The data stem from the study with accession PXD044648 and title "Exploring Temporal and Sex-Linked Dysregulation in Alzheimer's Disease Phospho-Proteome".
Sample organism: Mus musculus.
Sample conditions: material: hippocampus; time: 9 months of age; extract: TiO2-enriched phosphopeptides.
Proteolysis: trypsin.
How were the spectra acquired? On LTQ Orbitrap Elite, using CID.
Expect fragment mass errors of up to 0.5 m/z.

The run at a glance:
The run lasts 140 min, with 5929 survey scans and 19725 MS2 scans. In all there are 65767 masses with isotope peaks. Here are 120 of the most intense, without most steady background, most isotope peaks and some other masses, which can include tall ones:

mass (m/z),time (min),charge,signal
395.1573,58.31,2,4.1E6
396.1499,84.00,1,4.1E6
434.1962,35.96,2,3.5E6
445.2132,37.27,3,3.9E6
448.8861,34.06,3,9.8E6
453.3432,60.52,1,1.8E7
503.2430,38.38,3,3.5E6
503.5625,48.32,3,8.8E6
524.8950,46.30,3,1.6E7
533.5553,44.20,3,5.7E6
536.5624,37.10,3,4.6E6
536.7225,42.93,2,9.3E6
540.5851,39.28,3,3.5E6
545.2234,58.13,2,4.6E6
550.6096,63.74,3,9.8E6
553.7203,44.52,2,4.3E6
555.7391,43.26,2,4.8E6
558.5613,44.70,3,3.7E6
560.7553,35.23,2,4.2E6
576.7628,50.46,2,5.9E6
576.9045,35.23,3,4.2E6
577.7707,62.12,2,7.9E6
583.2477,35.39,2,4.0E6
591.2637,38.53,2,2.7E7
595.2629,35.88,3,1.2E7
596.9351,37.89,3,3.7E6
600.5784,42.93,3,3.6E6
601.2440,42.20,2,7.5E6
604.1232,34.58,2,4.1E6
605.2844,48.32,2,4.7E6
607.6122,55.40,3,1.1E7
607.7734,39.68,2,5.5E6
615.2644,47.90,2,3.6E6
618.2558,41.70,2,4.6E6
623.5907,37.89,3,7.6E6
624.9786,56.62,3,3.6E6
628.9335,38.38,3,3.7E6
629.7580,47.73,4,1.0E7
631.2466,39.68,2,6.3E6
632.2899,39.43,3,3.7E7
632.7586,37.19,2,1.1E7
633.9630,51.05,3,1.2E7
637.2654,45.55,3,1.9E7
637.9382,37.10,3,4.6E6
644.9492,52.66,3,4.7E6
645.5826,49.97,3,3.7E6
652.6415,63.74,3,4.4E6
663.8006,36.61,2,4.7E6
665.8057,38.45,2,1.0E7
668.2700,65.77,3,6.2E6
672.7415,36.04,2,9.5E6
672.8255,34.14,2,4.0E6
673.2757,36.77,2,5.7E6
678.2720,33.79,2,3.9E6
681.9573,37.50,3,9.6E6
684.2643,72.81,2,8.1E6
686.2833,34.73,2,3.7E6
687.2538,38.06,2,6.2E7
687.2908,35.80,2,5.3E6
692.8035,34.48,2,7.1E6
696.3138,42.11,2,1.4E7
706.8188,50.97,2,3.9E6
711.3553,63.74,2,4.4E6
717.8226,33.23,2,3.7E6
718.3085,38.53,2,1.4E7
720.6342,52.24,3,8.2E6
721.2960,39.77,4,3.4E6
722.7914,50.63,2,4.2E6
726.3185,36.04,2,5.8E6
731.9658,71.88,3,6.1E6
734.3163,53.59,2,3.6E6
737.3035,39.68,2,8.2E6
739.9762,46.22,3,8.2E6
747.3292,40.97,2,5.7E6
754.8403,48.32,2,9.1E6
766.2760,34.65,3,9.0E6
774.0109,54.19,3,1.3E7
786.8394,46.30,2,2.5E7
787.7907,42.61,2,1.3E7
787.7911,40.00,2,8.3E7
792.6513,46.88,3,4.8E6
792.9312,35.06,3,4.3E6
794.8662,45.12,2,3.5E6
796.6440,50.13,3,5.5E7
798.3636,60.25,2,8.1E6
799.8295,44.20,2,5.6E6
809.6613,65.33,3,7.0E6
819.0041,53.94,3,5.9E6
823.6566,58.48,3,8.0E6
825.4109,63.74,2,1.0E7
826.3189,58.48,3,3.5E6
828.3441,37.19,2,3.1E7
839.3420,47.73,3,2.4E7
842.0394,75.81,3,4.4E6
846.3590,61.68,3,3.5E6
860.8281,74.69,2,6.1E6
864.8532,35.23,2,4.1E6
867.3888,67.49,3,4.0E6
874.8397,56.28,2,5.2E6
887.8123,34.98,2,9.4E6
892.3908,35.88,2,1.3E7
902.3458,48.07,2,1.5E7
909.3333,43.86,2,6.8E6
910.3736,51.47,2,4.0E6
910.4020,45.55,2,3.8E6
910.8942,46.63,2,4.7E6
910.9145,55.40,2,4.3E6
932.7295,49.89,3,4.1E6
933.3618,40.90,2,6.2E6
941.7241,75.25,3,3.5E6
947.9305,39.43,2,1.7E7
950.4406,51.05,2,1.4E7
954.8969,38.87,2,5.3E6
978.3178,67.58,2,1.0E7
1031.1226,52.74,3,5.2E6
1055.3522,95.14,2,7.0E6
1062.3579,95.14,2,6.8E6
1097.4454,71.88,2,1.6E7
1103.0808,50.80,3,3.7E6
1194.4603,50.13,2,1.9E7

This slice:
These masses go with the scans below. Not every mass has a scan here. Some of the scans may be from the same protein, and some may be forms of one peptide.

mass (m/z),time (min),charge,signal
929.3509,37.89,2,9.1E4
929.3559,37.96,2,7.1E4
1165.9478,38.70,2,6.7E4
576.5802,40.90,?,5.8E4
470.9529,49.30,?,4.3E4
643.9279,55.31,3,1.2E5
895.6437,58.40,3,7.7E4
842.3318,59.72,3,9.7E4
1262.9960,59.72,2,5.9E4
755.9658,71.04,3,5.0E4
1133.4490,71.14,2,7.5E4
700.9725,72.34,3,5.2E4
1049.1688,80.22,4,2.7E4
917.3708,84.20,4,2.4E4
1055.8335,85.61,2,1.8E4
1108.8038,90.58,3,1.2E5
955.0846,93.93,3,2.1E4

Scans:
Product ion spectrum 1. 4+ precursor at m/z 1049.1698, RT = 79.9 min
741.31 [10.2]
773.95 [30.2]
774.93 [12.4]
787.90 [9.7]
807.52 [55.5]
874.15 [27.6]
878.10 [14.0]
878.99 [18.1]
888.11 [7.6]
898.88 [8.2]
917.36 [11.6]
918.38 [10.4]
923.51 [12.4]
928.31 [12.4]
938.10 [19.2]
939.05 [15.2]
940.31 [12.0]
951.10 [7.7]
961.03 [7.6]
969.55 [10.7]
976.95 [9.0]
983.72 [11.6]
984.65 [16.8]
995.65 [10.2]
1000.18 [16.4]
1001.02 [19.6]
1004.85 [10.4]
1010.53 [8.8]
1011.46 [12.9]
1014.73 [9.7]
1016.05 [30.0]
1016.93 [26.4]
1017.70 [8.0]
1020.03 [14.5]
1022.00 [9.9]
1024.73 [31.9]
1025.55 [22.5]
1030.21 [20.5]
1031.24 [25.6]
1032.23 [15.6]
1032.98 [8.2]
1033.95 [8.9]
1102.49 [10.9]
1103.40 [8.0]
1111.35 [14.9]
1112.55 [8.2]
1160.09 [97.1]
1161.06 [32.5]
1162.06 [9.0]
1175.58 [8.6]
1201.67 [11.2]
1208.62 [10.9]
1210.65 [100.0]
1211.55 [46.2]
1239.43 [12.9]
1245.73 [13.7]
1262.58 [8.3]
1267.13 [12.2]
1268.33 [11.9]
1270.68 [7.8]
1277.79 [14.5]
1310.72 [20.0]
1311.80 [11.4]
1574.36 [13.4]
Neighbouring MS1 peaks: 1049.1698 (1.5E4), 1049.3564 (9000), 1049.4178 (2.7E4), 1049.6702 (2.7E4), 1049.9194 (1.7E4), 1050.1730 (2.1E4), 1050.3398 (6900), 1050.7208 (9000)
Ions assigned: y21+++ = 773.95, y22+++ = 807.52, b17++ = 888.11, b8 = 917.36, y18++ = 984.65, prec-H3PO4++++ = 1024.73, y20++ or y21-H3PO4++ = 1111.35, y21++ = 1160.09, y22++ = 1210.65, y23++ = 1267.13, y24++ = 1310.72
Likeliest peptide: DTEDPDDEGEGEDGLSITPSS[Phospho]PEGGSPKES[Phospho]PPEILS[Phospho]GAR, 15% or DTEDPDDEGEGEDGLSITPSS[Phospho]PEGGS[Phospho]PKESPPEILS[Phospho]GAR, 10% or DTEDPDDEGEGEDGLSITPSSPEGGS[Phospho]PKES[Phospho]PPEILS[Phospho]GAR, 10% or DTEDPDDEGEGEDGLSITPSS[Phospho]PEGGS[Phospho]PKES[Phospho]PPEILSGAR, 10%
Too few site-determining ions to place the modification firmly.

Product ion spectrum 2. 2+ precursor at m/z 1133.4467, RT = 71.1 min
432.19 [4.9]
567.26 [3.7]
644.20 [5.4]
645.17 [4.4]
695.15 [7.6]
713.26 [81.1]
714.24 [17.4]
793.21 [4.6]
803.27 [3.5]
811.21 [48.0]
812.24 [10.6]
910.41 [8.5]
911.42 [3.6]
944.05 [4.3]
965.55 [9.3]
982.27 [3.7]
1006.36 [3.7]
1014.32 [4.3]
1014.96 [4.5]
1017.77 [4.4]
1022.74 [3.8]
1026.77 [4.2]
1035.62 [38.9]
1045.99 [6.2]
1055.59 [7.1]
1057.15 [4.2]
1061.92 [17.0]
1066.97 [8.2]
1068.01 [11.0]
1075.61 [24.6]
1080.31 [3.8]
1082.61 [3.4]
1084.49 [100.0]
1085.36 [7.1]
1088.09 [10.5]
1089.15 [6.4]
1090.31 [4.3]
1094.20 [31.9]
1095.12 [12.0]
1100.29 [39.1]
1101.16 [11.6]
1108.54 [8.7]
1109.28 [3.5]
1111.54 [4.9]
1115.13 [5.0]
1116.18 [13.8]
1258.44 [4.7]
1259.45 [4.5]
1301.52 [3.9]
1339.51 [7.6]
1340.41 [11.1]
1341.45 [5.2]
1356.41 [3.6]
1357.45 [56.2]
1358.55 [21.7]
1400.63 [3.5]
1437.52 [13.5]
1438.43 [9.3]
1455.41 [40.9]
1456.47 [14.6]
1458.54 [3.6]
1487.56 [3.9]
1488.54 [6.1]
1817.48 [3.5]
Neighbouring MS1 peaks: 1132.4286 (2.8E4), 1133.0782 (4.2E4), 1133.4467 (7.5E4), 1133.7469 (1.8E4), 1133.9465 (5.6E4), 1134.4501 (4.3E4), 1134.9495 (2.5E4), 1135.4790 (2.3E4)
Ions assigned: y4 = 432.19, y7-H3PO4 = 713.26, y7 = 811.21, y8 = 910.41, y8 isotope = 911.42, b9 or y18-H3PO4++ = 965.55, b10-H3PO4 = 982.27, y18++ = 1014.32, b10 = 1080.31, prec-H3PO4++ = 1084.49, b11-H3PO4 = 1111.54, b12-H3PO4 = 1258.44, b12-H3PO4 isotope = 1259.45, y11 = 1301.52, b12-NH3 = 1339.51, b12 = 1356.41, b13-H3PO4 = 1357.45, b13-H3PO4 isotope = 1358.55, b13-H2O = 1437.52, b13-H2O isotope = 1438.43, b13 = 1455.41, b13 isotope = 1456.47, y13 = 1487.56
Likeliest peptide: AS[Phospho]PITNDGEDEFVPS[Phospho]DGLDK, 95%

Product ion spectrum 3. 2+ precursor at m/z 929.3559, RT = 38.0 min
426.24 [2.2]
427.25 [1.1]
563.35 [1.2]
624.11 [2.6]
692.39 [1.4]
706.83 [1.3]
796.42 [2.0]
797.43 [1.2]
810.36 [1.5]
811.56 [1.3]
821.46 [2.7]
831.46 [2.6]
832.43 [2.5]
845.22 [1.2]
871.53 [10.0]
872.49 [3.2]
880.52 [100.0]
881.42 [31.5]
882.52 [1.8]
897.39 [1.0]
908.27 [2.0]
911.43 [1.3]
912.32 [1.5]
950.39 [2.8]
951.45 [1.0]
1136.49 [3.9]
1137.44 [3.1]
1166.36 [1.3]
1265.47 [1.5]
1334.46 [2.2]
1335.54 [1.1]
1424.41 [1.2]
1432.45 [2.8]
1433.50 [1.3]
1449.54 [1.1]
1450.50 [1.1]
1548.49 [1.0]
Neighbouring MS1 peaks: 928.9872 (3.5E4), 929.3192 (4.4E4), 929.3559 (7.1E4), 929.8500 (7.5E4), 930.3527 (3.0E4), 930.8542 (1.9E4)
Ions assigned: b5 = 426.24, y15-H3PO4++ = 796.42, b9-H3PO4 = 810.36, y7 = 821.46, y16-H2O++ = 871.53, prec-H3PO4++ = 880.52, b9 = 908.27, y8 = 950.39, y8 isotope = 951.45, y10 = 1136.49, y10 isotope = 1137.44, b11 = 1166.36, y12-H3PO4 = 1334.46, y12-H3PO4 isotope = 1335.54, y12 = 1432.45, y12 isotope = 1433.50, y13-H3PO4 = 1449.54, y13-H3PO4 isotope = 1450.50
Likeliest peptide: PAAADS[Phospho]EGEEEEEDTAK, 90%

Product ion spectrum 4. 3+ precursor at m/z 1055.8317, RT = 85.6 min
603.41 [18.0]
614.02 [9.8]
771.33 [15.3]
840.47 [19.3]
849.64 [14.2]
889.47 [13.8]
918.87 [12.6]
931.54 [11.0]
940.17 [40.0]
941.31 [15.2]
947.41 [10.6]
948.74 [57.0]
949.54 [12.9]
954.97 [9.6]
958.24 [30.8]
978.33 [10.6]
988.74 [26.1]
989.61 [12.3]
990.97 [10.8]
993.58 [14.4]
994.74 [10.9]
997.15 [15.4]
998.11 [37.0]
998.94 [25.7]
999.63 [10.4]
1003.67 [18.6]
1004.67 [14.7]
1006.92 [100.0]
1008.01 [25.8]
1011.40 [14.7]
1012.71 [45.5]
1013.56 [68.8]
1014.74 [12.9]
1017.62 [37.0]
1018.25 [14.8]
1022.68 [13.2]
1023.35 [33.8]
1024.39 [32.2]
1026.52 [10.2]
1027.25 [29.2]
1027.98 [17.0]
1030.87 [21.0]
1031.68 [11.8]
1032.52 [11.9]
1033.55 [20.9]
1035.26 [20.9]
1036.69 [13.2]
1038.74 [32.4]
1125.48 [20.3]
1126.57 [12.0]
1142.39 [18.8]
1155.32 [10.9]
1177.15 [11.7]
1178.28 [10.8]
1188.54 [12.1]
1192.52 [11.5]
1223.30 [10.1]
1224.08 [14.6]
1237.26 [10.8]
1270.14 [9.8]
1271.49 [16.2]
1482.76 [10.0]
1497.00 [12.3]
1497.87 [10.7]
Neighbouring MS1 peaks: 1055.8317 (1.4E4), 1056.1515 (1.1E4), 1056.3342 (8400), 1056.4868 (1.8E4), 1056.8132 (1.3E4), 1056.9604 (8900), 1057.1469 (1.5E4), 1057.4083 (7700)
Ions assigned: y12++ = 614.02, y17++ = 849.64, y19++ = 948.74, y20++ = 1012.71, y11 = 1125.48, y11 isotope = 1126.57
Likeliest peptide: DTSS[Phospho]NDINGGVEPTPSTVSTPSPSADLLGLR picked at isotope +1, 20% or DTS[Phospho]SNDINGGVEPTPSTVSTPSPSADLLGLR picked at isotope +1, 20% or DT[Phospho]SSNDINGGVEPTPSTVSTPSPSADLLGLR picked at isotope +1, 10%
Too few site-determining ions to place the modification firmly.

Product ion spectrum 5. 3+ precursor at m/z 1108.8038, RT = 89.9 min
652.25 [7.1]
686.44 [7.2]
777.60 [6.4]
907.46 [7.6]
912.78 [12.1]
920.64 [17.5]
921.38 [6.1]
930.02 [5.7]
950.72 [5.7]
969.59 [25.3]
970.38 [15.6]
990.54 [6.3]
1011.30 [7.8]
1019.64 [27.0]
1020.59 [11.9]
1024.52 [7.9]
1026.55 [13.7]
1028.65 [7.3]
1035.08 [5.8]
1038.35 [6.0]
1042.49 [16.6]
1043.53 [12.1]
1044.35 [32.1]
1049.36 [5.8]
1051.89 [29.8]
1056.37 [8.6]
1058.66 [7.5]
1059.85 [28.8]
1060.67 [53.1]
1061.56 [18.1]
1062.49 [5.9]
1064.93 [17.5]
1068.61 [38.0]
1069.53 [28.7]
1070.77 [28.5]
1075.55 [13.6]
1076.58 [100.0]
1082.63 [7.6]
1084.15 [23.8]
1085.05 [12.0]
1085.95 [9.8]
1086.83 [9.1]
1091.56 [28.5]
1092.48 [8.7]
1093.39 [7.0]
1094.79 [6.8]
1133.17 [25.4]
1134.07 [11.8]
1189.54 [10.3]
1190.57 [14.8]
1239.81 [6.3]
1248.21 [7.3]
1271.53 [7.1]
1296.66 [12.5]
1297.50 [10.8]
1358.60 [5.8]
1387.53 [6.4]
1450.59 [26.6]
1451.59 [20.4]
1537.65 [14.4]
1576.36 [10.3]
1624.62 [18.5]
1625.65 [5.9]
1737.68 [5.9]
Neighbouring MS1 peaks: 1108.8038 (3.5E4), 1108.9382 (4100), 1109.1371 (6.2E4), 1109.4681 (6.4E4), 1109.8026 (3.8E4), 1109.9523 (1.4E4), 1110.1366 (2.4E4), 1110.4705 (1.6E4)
Ions assigned: y6 = 686.44, y8-NH3 = 907.46, y17-H3PO4++ or y16++ = 920.64, b19++ = 930.02, y17++ = 969.59, b11-H2O = 1042.49, b11-H2O isotope = 1043.53, y19++ = 1068.61, prec-H3PO4+++ = 1076.58, y20-H3PO4++ = 1084.15, y20++ = 1133.17, b12 = 1189.54, y23-H3PO4++ = 1190.57, y23++ = 1239.81, y24++ = 1296.66, b14 = 1387.53
Likeliest peptide: DTSSNDINGGVEPTPSTVST[Phospho]PS[Phospho]PS[Phospho]ADLLGLR, 15% or DTSSNDINGGVEPTPSTVS[Phospho]T[Phospho]PS[Phospho]PSADLLGLR, 15% or DTSSNDINGGVEPTPSTVS[Phospho]T[Phospho]PSPS[Phospho]ADLLGLR, 5% or DTSSNDINGGVEPTPS[Phospho]TVST[Phospho]PS[Phospho]PSADLLGLR, 5%
Too few site-determining ions to place the modification firmly.

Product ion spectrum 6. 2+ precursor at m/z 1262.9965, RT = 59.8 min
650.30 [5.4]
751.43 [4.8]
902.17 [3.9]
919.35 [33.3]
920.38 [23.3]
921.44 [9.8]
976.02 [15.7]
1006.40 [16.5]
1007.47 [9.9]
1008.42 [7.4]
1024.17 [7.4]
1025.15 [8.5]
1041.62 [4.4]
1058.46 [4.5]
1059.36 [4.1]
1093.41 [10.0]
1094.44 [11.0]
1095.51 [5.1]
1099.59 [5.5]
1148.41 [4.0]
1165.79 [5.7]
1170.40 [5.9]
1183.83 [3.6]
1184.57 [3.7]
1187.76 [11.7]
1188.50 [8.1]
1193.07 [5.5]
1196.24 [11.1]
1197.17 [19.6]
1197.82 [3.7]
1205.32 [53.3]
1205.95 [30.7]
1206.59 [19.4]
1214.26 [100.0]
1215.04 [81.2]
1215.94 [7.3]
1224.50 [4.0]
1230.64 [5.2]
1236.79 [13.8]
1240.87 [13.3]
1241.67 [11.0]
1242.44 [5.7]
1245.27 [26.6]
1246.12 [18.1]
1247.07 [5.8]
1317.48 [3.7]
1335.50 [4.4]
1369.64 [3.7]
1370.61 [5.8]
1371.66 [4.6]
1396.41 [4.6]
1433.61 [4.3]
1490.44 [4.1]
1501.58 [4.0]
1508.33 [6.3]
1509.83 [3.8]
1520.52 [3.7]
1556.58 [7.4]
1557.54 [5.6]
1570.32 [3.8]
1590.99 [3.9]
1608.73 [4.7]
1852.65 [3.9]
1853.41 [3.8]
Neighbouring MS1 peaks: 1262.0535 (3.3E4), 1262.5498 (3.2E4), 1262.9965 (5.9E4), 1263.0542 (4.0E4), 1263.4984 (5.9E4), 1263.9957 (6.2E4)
Ions assigned: y6 = 650.30, y7 = 751.43, y9 = 919.35, y9 isotope = 920.38, y18++ = 976.02, y10 = 1006.40, y10 isotope = 1007.47, b10-H3PO4 = 1058.46, y11 = 1093.41, prec-H3PO4++ = 1214.26, y13 = 1369.64, b13-H2O = 1501.58, y18-H3PO4 = 1852.65
Likeliest peptide: ETC[Carbamidomethyl]SPVS[Phospho]EGEEFSSPATNTC[Carbamidomethyl]GAK, 55% or ETC[Carbamidomethyl]S[Phospho]PVSEGEEFSSPATNTC[Carbamidomethyl]GAK, 15% or ETC[Carbamidomethyl]SPVSEGEEFS[Phospho]SPATNTC[Carbamidomethyl]GAK, 15%
Too few site-determining ions to place the modification firmly.

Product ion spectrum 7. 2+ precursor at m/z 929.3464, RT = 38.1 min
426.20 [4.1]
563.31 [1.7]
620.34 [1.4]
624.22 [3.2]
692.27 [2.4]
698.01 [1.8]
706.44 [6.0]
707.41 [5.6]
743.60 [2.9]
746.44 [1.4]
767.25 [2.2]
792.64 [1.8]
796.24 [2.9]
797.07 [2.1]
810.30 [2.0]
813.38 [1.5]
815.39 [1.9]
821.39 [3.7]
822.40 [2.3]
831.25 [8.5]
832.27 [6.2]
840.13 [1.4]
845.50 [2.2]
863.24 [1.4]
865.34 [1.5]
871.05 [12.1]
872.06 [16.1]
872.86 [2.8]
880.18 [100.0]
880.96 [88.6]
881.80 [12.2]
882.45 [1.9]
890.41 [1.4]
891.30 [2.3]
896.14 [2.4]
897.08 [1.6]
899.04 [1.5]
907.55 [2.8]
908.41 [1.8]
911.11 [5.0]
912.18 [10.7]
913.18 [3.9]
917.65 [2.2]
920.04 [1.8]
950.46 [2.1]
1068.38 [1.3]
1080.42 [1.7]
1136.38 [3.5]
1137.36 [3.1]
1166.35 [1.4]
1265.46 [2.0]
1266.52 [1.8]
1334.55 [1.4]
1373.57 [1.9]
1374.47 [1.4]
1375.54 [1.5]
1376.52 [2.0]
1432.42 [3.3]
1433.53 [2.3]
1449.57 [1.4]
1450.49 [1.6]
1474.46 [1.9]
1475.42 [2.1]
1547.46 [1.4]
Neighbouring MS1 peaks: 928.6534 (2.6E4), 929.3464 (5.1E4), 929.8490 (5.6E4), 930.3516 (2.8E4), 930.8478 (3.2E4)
Same precursor as scan 3 and at about the same time. The peaks in common include that scan's b5, b11, y7, y8, y10 and y12.
Ions assigned: b5 = 426.20, b7-H3PO4 = 624.22, y6 = 692.27, y15-H3PO4++ = 796.24, b9-H3PO4 = 810.30, y7 = 821.39, y7 isotope = 822.40, y15++ = 845.50, y16-H2O++ = 872.06, prec-H3PO4++ = 880.18, y8 = 950.46, b11-H3PO4 = 1068.38, y10 = 1136.38, y10 isotope = 1137.36, b11 = 1166.35, y12-H3PO4 = 1334.55, y12 = 1432.42, y12 isotope = 1433.53, y13-H3PO4 = 1449.57
Likeliest peptide: PAAADS[Phospho]EGEEEEEDTAK, 99%

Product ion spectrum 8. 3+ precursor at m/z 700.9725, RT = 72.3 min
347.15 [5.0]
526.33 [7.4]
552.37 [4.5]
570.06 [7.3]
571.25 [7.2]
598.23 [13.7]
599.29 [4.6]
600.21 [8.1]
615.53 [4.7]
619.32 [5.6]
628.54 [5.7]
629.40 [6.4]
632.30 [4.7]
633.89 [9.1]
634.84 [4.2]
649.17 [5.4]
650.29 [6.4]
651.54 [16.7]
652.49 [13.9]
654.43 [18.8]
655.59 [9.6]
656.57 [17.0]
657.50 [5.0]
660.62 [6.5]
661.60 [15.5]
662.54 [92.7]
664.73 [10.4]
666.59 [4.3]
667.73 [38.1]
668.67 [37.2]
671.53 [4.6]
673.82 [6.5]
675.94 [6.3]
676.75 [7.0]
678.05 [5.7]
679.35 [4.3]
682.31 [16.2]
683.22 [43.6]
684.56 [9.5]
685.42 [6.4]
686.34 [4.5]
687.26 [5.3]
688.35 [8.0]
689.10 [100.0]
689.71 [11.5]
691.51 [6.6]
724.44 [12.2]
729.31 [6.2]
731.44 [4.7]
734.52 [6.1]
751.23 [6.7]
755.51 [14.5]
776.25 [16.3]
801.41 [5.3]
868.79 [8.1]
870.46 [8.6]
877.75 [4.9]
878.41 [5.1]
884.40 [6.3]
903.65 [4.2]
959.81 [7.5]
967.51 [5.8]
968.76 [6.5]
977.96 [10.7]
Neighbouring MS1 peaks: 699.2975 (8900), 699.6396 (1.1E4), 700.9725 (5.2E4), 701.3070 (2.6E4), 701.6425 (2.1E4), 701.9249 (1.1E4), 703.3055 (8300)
Ions assigned: y3 = 347.15, b7-H2O = 598.23, b7-H2O isotope = 599.29, b12-H2O++ = 600.21, y6 = 654.43, y6 isotope = 655.59, b13-H2O++ = 664.73, y12++ = 678.05, b14++ = 724.44, b8-H2O = 729.31, y7 = 755.51, b17-H2O++ = 868.79, y8 = 884.40, y9-H2O = 967.51, b19++ or y18-H2O++ = 977.96
Likeliest peptide: AGSDGDIMDS[Phospho]STETPPISIK, 40% or AGS[Phospho]DGDIMDSSTETPPISIK, 25% or AGSDGDIMDSS[Phospho]TETPPISIK, 20% or AGSDGDIMDSST[Phospho]ETPPISIK, 5%
Too few site-determining ions to place the modification firmly.

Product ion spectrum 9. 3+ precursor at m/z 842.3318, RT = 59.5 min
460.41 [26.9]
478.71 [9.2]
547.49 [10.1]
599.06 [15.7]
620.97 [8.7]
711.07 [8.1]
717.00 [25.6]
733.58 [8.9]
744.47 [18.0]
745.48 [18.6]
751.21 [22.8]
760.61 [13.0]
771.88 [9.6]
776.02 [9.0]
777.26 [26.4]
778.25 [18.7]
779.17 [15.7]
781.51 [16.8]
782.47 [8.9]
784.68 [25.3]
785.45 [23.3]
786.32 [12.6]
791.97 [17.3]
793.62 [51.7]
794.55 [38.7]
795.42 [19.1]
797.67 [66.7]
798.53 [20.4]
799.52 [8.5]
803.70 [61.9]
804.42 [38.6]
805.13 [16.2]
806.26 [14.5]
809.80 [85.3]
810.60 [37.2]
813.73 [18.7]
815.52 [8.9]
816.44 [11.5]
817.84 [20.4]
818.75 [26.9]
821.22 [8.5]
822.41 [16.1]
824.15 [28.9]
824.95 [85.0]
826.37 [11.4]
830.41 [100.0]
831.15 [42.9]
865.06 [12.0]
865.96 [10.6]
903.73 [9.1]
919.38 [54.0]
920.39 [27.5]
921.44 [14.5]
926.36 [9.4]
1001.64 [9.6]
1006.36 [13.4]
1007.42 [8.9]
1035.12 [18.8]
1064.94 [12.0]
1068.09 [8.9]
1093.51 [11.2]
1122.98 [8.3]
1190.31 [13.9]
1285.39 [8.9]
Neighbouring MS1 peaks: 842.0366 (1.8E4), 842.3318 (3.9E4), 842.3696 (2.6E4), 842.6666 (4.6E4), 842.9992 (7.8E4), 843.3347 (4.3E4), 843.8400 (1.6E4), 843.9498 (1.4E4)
Ions assigned: y11++ = 547.49, y12++ = 620.97, b12++ = 717.00, y7 or b13-H2O++ = 751.21, b13++ = 760.61, b14++ = 803.70, prec-H3PO4+++ = 809.80, y8 = 822.41, y9 = 919.38, y9 isotope = 920.39, y10 = 1006.36, y10 isotope = 1007.42, y20++ = 1068.09, y11 = 1093.51, b11 = 1285.39
Likeliest peptide: ETC[Carbamidomethyl]S[Phospho]PVSEGEEFSSPATNTC[Carbamidomethyl]GAK, 55% or ETC[Carbamidomethyl]SPVS[Phospho]EGEEFSSPATNTC[Carbamidomethyl]GAK, 30%
Too few site-determining ions to place the modification firmly.

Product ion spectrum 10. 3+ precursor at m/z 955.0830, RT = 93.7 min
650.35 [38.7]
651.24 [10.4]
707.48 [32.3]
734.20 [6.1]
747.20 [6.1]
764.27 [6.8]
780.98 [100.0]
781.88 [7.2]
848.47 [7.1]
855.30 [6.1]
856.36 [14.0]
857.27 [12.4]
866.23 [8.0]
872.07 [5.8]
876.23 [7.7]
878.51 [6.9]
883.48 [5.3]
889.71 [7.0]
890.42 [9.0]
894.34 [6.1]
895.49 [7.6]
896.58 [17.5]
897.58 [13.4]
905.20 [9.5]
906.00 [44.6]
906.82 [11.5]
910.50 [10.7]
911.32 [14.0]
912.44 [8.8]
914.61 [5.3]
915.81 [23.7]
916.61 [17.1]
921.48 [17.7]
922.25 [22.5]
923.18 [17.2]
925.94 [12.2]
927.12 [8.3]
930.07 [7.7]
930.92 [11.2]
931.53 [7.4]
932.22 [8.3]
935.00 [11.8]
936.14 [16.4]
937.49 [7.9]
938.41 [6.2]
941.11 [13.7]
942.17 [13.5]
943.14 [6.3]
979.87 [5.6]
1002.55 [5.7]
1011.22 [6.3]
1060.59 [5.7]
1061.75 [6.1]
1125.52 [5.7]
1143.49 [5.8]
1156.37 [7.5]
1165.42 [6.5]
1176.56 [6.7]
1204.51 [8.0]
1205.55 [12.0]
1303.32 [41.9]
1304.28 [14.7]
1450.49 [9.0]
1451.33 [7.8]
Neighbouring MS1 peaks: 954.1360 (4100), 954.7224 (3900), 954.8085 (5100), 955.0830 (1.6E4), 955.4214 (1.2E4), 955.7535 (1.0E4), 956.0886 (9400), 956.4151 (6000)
Ions assigned: y6 = 650.35, y6 isotope = 651.24, y13++ = 707.48, y14++ = 780.98, y8-H2O = 848.47, y8 or b15-H2O++ = 866.23, b21++ = 1204.51, b11-H3PO4 = 1205.55, b11 = 1303.32, b11 isotope = 1304.28, b12 = 1450.49, b12 isotope = 1451.33
Likeliest peptide: TS[Phospho]FDQDSDVDIFPSDFTSEPPALPR, 25% or TSFDQDS[Phospho]DVDIFPSDFTSEPPALPR, 20% or T[Phospho]SFDQDSDVDIFPSDFTSEPPALPR, 15%
Too few site-determining ions to place the modification firmly.

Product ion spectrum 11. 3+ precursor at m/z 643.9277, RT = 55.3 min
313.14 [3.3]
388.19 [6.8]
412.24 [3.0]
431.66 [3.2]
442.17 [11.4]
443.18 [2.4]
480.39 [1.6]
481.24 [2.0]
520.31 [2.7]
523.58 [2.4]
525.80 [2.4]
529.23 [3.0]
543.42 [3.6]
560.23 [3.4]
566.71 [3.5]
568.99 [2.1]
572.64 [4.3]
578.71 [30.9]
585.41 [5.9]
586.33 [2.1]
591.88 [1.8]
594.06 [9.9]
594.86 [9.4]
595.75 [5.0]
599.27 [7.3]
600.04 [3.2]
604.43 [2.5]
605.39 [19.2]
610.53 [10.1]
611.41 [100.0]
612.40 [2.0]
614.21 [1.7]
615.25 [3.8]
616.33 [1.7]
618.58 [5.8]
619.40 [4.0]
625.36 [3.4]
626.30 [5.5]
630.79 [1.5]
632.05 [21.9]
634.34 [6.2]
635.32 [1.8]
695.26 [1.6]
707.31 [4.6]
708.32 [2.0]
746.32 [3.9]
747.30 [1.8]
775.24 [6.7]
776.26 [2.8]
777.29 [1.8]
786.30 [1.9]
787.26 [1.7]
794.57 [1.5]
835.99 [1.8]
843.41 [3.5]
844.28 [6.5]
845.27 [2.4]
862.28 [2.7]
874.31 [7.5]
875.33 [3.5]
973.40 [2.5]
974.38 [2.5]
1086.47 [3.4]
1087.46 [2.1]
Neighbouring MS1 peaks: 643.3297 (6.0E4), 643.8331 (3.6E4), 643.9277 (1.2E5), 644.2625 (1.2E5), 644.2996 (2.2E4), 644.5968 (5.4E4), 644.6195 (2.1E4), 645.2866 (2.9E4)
Ions assigned: b8-H3PO4++ = 442.17, b10-H3PO4++ = 529.23, b10++ = 578.71, prec-H3PO4+++ = 611.41, y6 = 775.24, y6 isotope = 776.26, b7-H3PO4 = 786.30, b15-H3PO4++ = 843.41, y7 = 862.28
Likeliest peptide: LDHALS[Phospho]S[Phospho]PSSPC[Carbamidomethyl]EEIK, 85% or LDHALSS[Phospho]PS[Phospho]SPC[Carbamidomethyl]EEIK, 5%
Too few site-determining ions to place the modification firmly.

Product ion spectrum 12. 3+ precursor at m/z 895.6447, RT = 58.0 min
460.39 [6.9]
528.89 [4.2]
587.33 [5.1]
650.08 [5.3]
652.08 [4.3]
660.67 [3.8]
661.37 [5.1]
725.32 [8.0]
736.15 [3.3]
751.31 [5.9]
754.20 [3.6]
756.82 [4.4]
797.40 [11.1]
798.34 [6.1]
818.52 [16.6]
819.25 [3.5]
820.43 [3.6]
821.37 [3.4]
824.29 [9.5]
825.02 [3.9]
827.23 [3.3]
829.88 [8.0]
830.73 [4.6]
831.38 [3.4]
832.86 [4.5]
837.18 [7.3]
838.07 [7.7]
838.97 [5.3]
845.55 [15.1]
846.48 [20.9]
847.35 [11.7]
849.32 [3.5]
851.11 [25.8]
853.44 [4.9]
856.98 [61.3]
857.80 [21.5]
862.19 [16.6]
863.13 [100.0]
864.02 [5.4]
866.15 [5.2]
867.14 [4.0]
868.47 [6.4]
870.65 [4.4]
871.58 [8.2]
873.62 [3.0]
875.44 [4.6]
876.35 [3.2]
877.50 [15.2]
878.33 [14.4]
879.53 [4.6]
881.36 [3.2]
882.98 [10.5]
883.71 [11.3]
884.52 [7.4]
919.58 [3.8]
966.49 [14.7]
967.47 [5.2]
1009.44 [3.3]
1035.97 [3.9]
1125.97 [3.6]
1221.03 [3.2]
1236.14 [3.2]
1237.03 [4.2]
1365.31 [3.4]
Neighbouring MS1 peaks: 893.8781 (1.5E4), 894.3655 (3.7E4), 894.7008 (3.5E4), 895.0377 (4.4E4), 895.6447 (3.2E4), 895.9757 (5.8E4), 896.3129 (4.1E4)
Ions assigned: y11++ = 587.33, y13++ = 725.32, b6 = 754.20, b12++ = 756.82, y15++ = 818.52, prec-H3PO4+++ = 863.13, y16++ = 882.98, b14++ or b15-H3PO4++ = 883.71, y9 = 919.58, y17++ = 966.49, b19++ = 1125.97, b22-H3PO4++ = 1221.03, b11 = 1365.31
Likeliest peptide: ETC[Carbamidomethyl]S[Phospho]PVS[Phospho]EGEEFSS[Phospho]PATNTC[Carbamidomethyl]GAK, 45% or ET[Phospho]C[Carbamidomethyl]S[Phospho]PVSEGEEFSS[Phospho]PATNTC[Carbamidomethyl]GAK, 15% or ETC[Carbamidomethyl]S[Phospho]PVS[Phospho]EGEEFS[Phospho]SPATNTC[Carbamidomethyl]GAK, 10% or ET[Phospho]C[Carbamidomethyl]SPVS[Phospho]EGEEFSS[Phospho]PATNTC[Carbamidomethyl]GAK, 5%
Too few site-determining ions to place the modification firmly.

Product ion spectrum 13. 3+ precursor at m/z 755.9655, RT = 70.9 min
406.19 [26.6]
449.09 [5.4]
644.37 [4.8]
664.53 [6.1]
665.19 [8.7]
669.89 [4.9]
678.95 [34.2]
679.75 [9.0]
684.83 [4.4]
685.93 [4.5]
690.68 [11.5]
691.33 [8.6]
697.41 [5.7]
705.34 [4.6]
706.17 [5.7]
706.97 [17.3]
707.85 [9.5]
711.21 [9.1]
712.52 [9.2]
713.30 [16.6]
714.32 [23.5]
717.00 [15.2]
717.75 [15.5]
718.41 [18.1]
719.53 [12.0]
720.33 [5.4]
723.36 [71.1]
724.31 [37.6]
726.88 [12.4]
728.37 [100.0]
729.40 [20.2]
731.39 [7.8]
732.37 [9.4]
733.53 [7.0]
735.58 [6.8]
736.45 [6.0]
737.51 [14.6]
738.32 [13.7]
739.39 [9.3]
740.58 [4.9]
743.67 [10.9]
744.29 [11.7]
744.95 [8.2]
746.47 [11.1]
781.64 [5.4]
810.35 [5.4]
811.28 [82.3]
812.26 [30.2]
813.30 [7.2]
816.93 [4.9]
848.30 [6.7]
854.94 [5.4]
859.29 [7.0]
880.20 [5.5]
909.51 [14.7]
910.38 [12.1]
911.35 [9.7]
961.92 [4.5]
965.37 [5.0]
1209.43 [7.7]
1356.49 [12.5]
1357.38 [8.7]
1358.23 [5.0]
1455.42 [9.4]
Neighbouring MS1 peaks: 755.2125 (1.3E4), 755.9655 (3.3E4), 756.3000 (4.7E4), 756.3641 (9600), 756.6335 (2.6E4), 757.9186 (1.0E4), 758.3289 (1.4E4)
The same neutral mass as scan 2, at another charge and at about the same time. Shared peaks include that scan's b12, b13 and y7.
Ions assigned: y7++ = 406.19, b4 = 449.09, b12-H2O++ = 669.89, b12++ = 678.95, y12-H2O++ = 706.97, y7-H3PO4 = 713.30, y6 = 714.32, prec-H3PO4+++ = 723.36, b13++ = 728.37, y13++ = 744.29, y7 = 811.28, y7 isotope = 812.26, y16++ = 909.51, b9 = 965.37, b11 = 1209.43, b12 = 1356.49, b12 isotope = 1357.38, b13 = 1455.42
Likeliest peptide: AS[Phospho]PITNDGEDEFVPS[Phospho]DGLDK, 95%

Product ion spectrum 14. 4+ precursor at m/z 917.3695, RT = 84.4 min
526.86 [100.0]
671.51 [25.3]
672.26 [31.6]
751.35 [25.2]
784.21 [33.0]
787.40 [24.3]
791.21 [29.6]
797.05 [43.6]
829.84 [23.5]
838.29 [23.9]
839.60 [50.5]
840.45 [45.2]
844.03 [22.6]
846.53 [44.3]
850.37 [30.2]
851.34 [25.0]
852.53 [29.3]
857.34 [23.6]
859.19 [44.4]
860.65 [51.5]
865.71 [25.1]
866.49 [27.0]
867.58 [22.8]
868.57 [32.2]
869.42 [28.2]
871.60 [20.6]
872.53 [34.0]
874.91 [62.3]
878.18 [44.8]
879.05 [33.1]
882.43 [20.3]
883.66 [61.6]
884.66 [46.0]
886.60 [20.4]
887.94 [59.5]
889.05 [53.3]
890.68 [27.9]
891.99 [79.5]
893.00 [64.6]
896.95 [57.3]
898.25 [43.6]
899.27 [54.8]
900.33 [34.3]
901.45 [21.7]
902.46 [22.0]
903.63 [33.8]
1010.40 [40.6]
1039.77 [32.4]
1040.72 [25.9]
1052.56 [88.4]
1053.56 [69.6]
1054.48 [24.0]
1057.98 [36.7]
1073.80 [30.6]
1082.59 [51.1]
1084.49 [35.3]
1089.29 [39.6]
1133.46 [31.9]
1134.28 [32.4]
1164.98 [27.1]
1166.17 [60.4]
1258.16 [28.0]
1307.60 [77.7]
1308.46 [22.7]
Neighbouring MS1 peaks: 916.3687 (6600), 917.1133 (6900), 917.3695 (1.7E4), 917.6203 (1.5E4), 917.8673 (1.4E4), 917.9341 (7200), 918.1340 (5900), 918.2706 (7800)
Ions assigned: b7 = 787.40, b16-H3PO4++ = 852.53, y10 = 1052.56, y10 isotope = 1053.56, b21++ = 1164.98, b22++ = 1258.16, b23++ = 1307.60
Likeliest peptide: TDPAC[Carbamidomethyl]LETGQDS[Phospho]EDDSGEPEDWVPDPVDADPVK picked at isotope +1, 30% or TDPAC[Carbamidomethyl]LET[Phospho]GQDSEDDSGEPEDWVPDPVDADPVK picked at isotope +1, 10% or TDPAC[Carbamidomethyl]LETGQDSEDDS[Phospho]GEPEDWVPDPVDADPVK picked at isotope +1, 10% or T[Phospho]DPAC[Carbamidomethyl]LETGQDSEDDSGEPEDWVPDPVDADPVK picked at isotope +1, 5%
Too few site-determining ions to place the modification firmly.

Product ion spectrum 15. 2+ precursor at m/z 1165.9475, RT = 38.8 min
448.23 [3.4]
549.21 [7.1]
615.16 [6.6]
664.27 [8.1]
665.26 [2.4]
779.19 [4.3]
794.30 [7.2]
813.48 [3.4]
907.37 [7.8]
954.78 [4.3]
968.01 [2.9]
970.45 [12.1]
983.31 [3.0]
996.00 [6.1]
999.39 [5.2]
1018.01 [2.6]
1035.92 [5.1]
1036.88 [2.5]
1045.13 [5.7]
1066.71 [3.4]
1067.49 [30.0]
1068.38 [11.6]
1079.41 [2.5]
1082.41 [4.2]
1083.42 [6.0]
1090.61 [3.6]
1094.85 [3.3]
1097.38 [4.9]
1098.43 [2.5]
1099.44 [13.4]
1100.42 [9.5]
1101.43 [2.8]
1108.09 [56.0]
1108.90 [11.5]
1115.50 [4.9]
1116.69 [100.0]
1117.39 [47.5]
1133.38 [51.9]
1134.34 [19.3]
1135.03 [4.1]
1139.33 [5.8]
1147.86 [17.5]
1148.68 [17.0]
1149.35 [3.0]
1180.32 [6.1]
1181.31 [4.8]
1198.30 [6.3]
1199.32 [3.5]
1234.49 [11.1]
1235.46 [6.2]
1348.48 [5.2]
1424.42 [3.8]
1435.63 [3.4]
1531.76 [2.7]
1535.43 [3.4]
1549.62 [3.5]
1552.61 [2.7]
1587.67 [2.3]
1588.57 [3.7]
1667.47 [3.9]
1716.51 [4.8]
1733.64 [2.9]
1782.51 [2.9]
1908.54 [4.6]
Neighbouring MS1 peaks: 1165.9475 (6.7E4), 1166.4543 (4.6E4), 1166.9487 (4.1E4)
Ions assigned: y4 = 448.23, y5 = 549.21, b5 = 615.16, y6 = 664.27, y6 isotope = 665.26, y7 = 779.19, y8 = 907.37, b9 = 983.31, y19-H3PO4++ = 996.00, b10-H3PO4 = 999.39, b10-H2O = 1079.41, b10 = 1097.38, b10 isotope = 1098.43, y10-H2O = 1115.50, prec-H3PO4++ = 1116.69, y10 = 1133.38, y10 isotope = 1134.34, b11-H2O = 1180.32, b11 = 1198.30, b11 isotope = 1199.32, y11 = 1234.49, y11 isotope = 1235.46, y12 = 1348.48, b13 = 1424.42, y13 = 1435.63, b14-NH3 = 1535.43, y15 = 1549.62, b14 = 1552.61, b15 = 1667.47, y16 = 1716.51, y17-H3PO4 = 1733.64, b16 = 1782.51
Likeliest peptide: LEEQDS[Phospho]GGSNTPEQDDTSEGR, 95%

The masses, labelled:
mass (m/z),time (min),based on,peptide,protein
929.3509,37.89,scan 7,PAAADS[Phospho]EGEEEEEDTAK,Abcf1
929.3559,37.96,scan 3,PAAADS[Phospho]EGEEEEEDTAK,Abcf1
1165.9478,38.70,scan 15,LEEQDS[Phospho]GGSNTPEQDDTSEGR,Mast1
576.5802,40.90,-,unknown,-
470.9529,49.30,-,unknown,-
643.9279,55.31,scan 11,LDHALS[Phospho]S[Phospho]PSSPC[Carbamidomethyl]EEIK (site uncertain),Phyhipl
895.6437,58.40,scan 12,ETC[Carbamidomethyl]S[Phospho]PVS[Phospho]EGEEFSS[Phospho]PATNTC[Carbamidomethyl]GAK (only a guess),"Slc7a14, if the peptide is right"
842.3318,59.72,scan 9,ETC[Carbamidomethyl]S[Phospho]PVSEGEEFSSPATNTC[Carbamidomethyl]GAK (site uncertain),Slc7a14
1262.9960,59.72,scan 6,ETC[Carbamidomethyl]SPVS[Phospho]EGEEFSSPATNTC[Carbamidomethyl]GAK (site uncertain),Slc7a14
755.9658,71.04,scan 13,AS[Phospho]PITNDGEDEFVPS[Phospho]DGLDK,Top2b
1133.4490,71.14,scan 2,AS[Phospho]PITNDGEDEFVPS[Phospho]DGLDK,Top2b
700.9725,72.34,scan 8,AGSDGDIMDS[Phospho]STETPPISIK (site uncertain),Carmil2
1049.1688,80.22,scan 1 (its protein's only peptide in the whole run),DTEDPDDEGEGEDGLSITPSS[Phospho]PEGGSPKES[Phospho]PPEILS[Phospho]GAR (only a guess),"Ppp1r3f, if the peptide is right (rests on one peptide)"
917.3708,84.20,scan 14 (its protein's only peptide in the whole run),TDPAC[Carbamidomethyl]LETGQDS[Phospho]EDDSGEPEDWVPDPVDADPVK picked at isotope +1 (only a guess),"Anapc2, if the peptide is right (rests on one peptide)"
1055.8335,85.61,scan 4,DTSS[Phospho]NDINGGVEPTPSTVSTPSPSADLLGLR picked at isotope +1 (only a guess),"Ap2a1, if the peptide is right"
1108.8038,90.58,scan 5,DTSSNDINGGVEPTPSTVST[Phospho]PS[Phospho]PS[Phospho]ADLLGLR (only a guess),"Ap2a1, if the peptide is right"
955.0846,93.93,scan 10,TS[Phospho]FDQDSDVDIFPSDFTSEPPALPR (only a guess),"Top2b, if the peptide is right"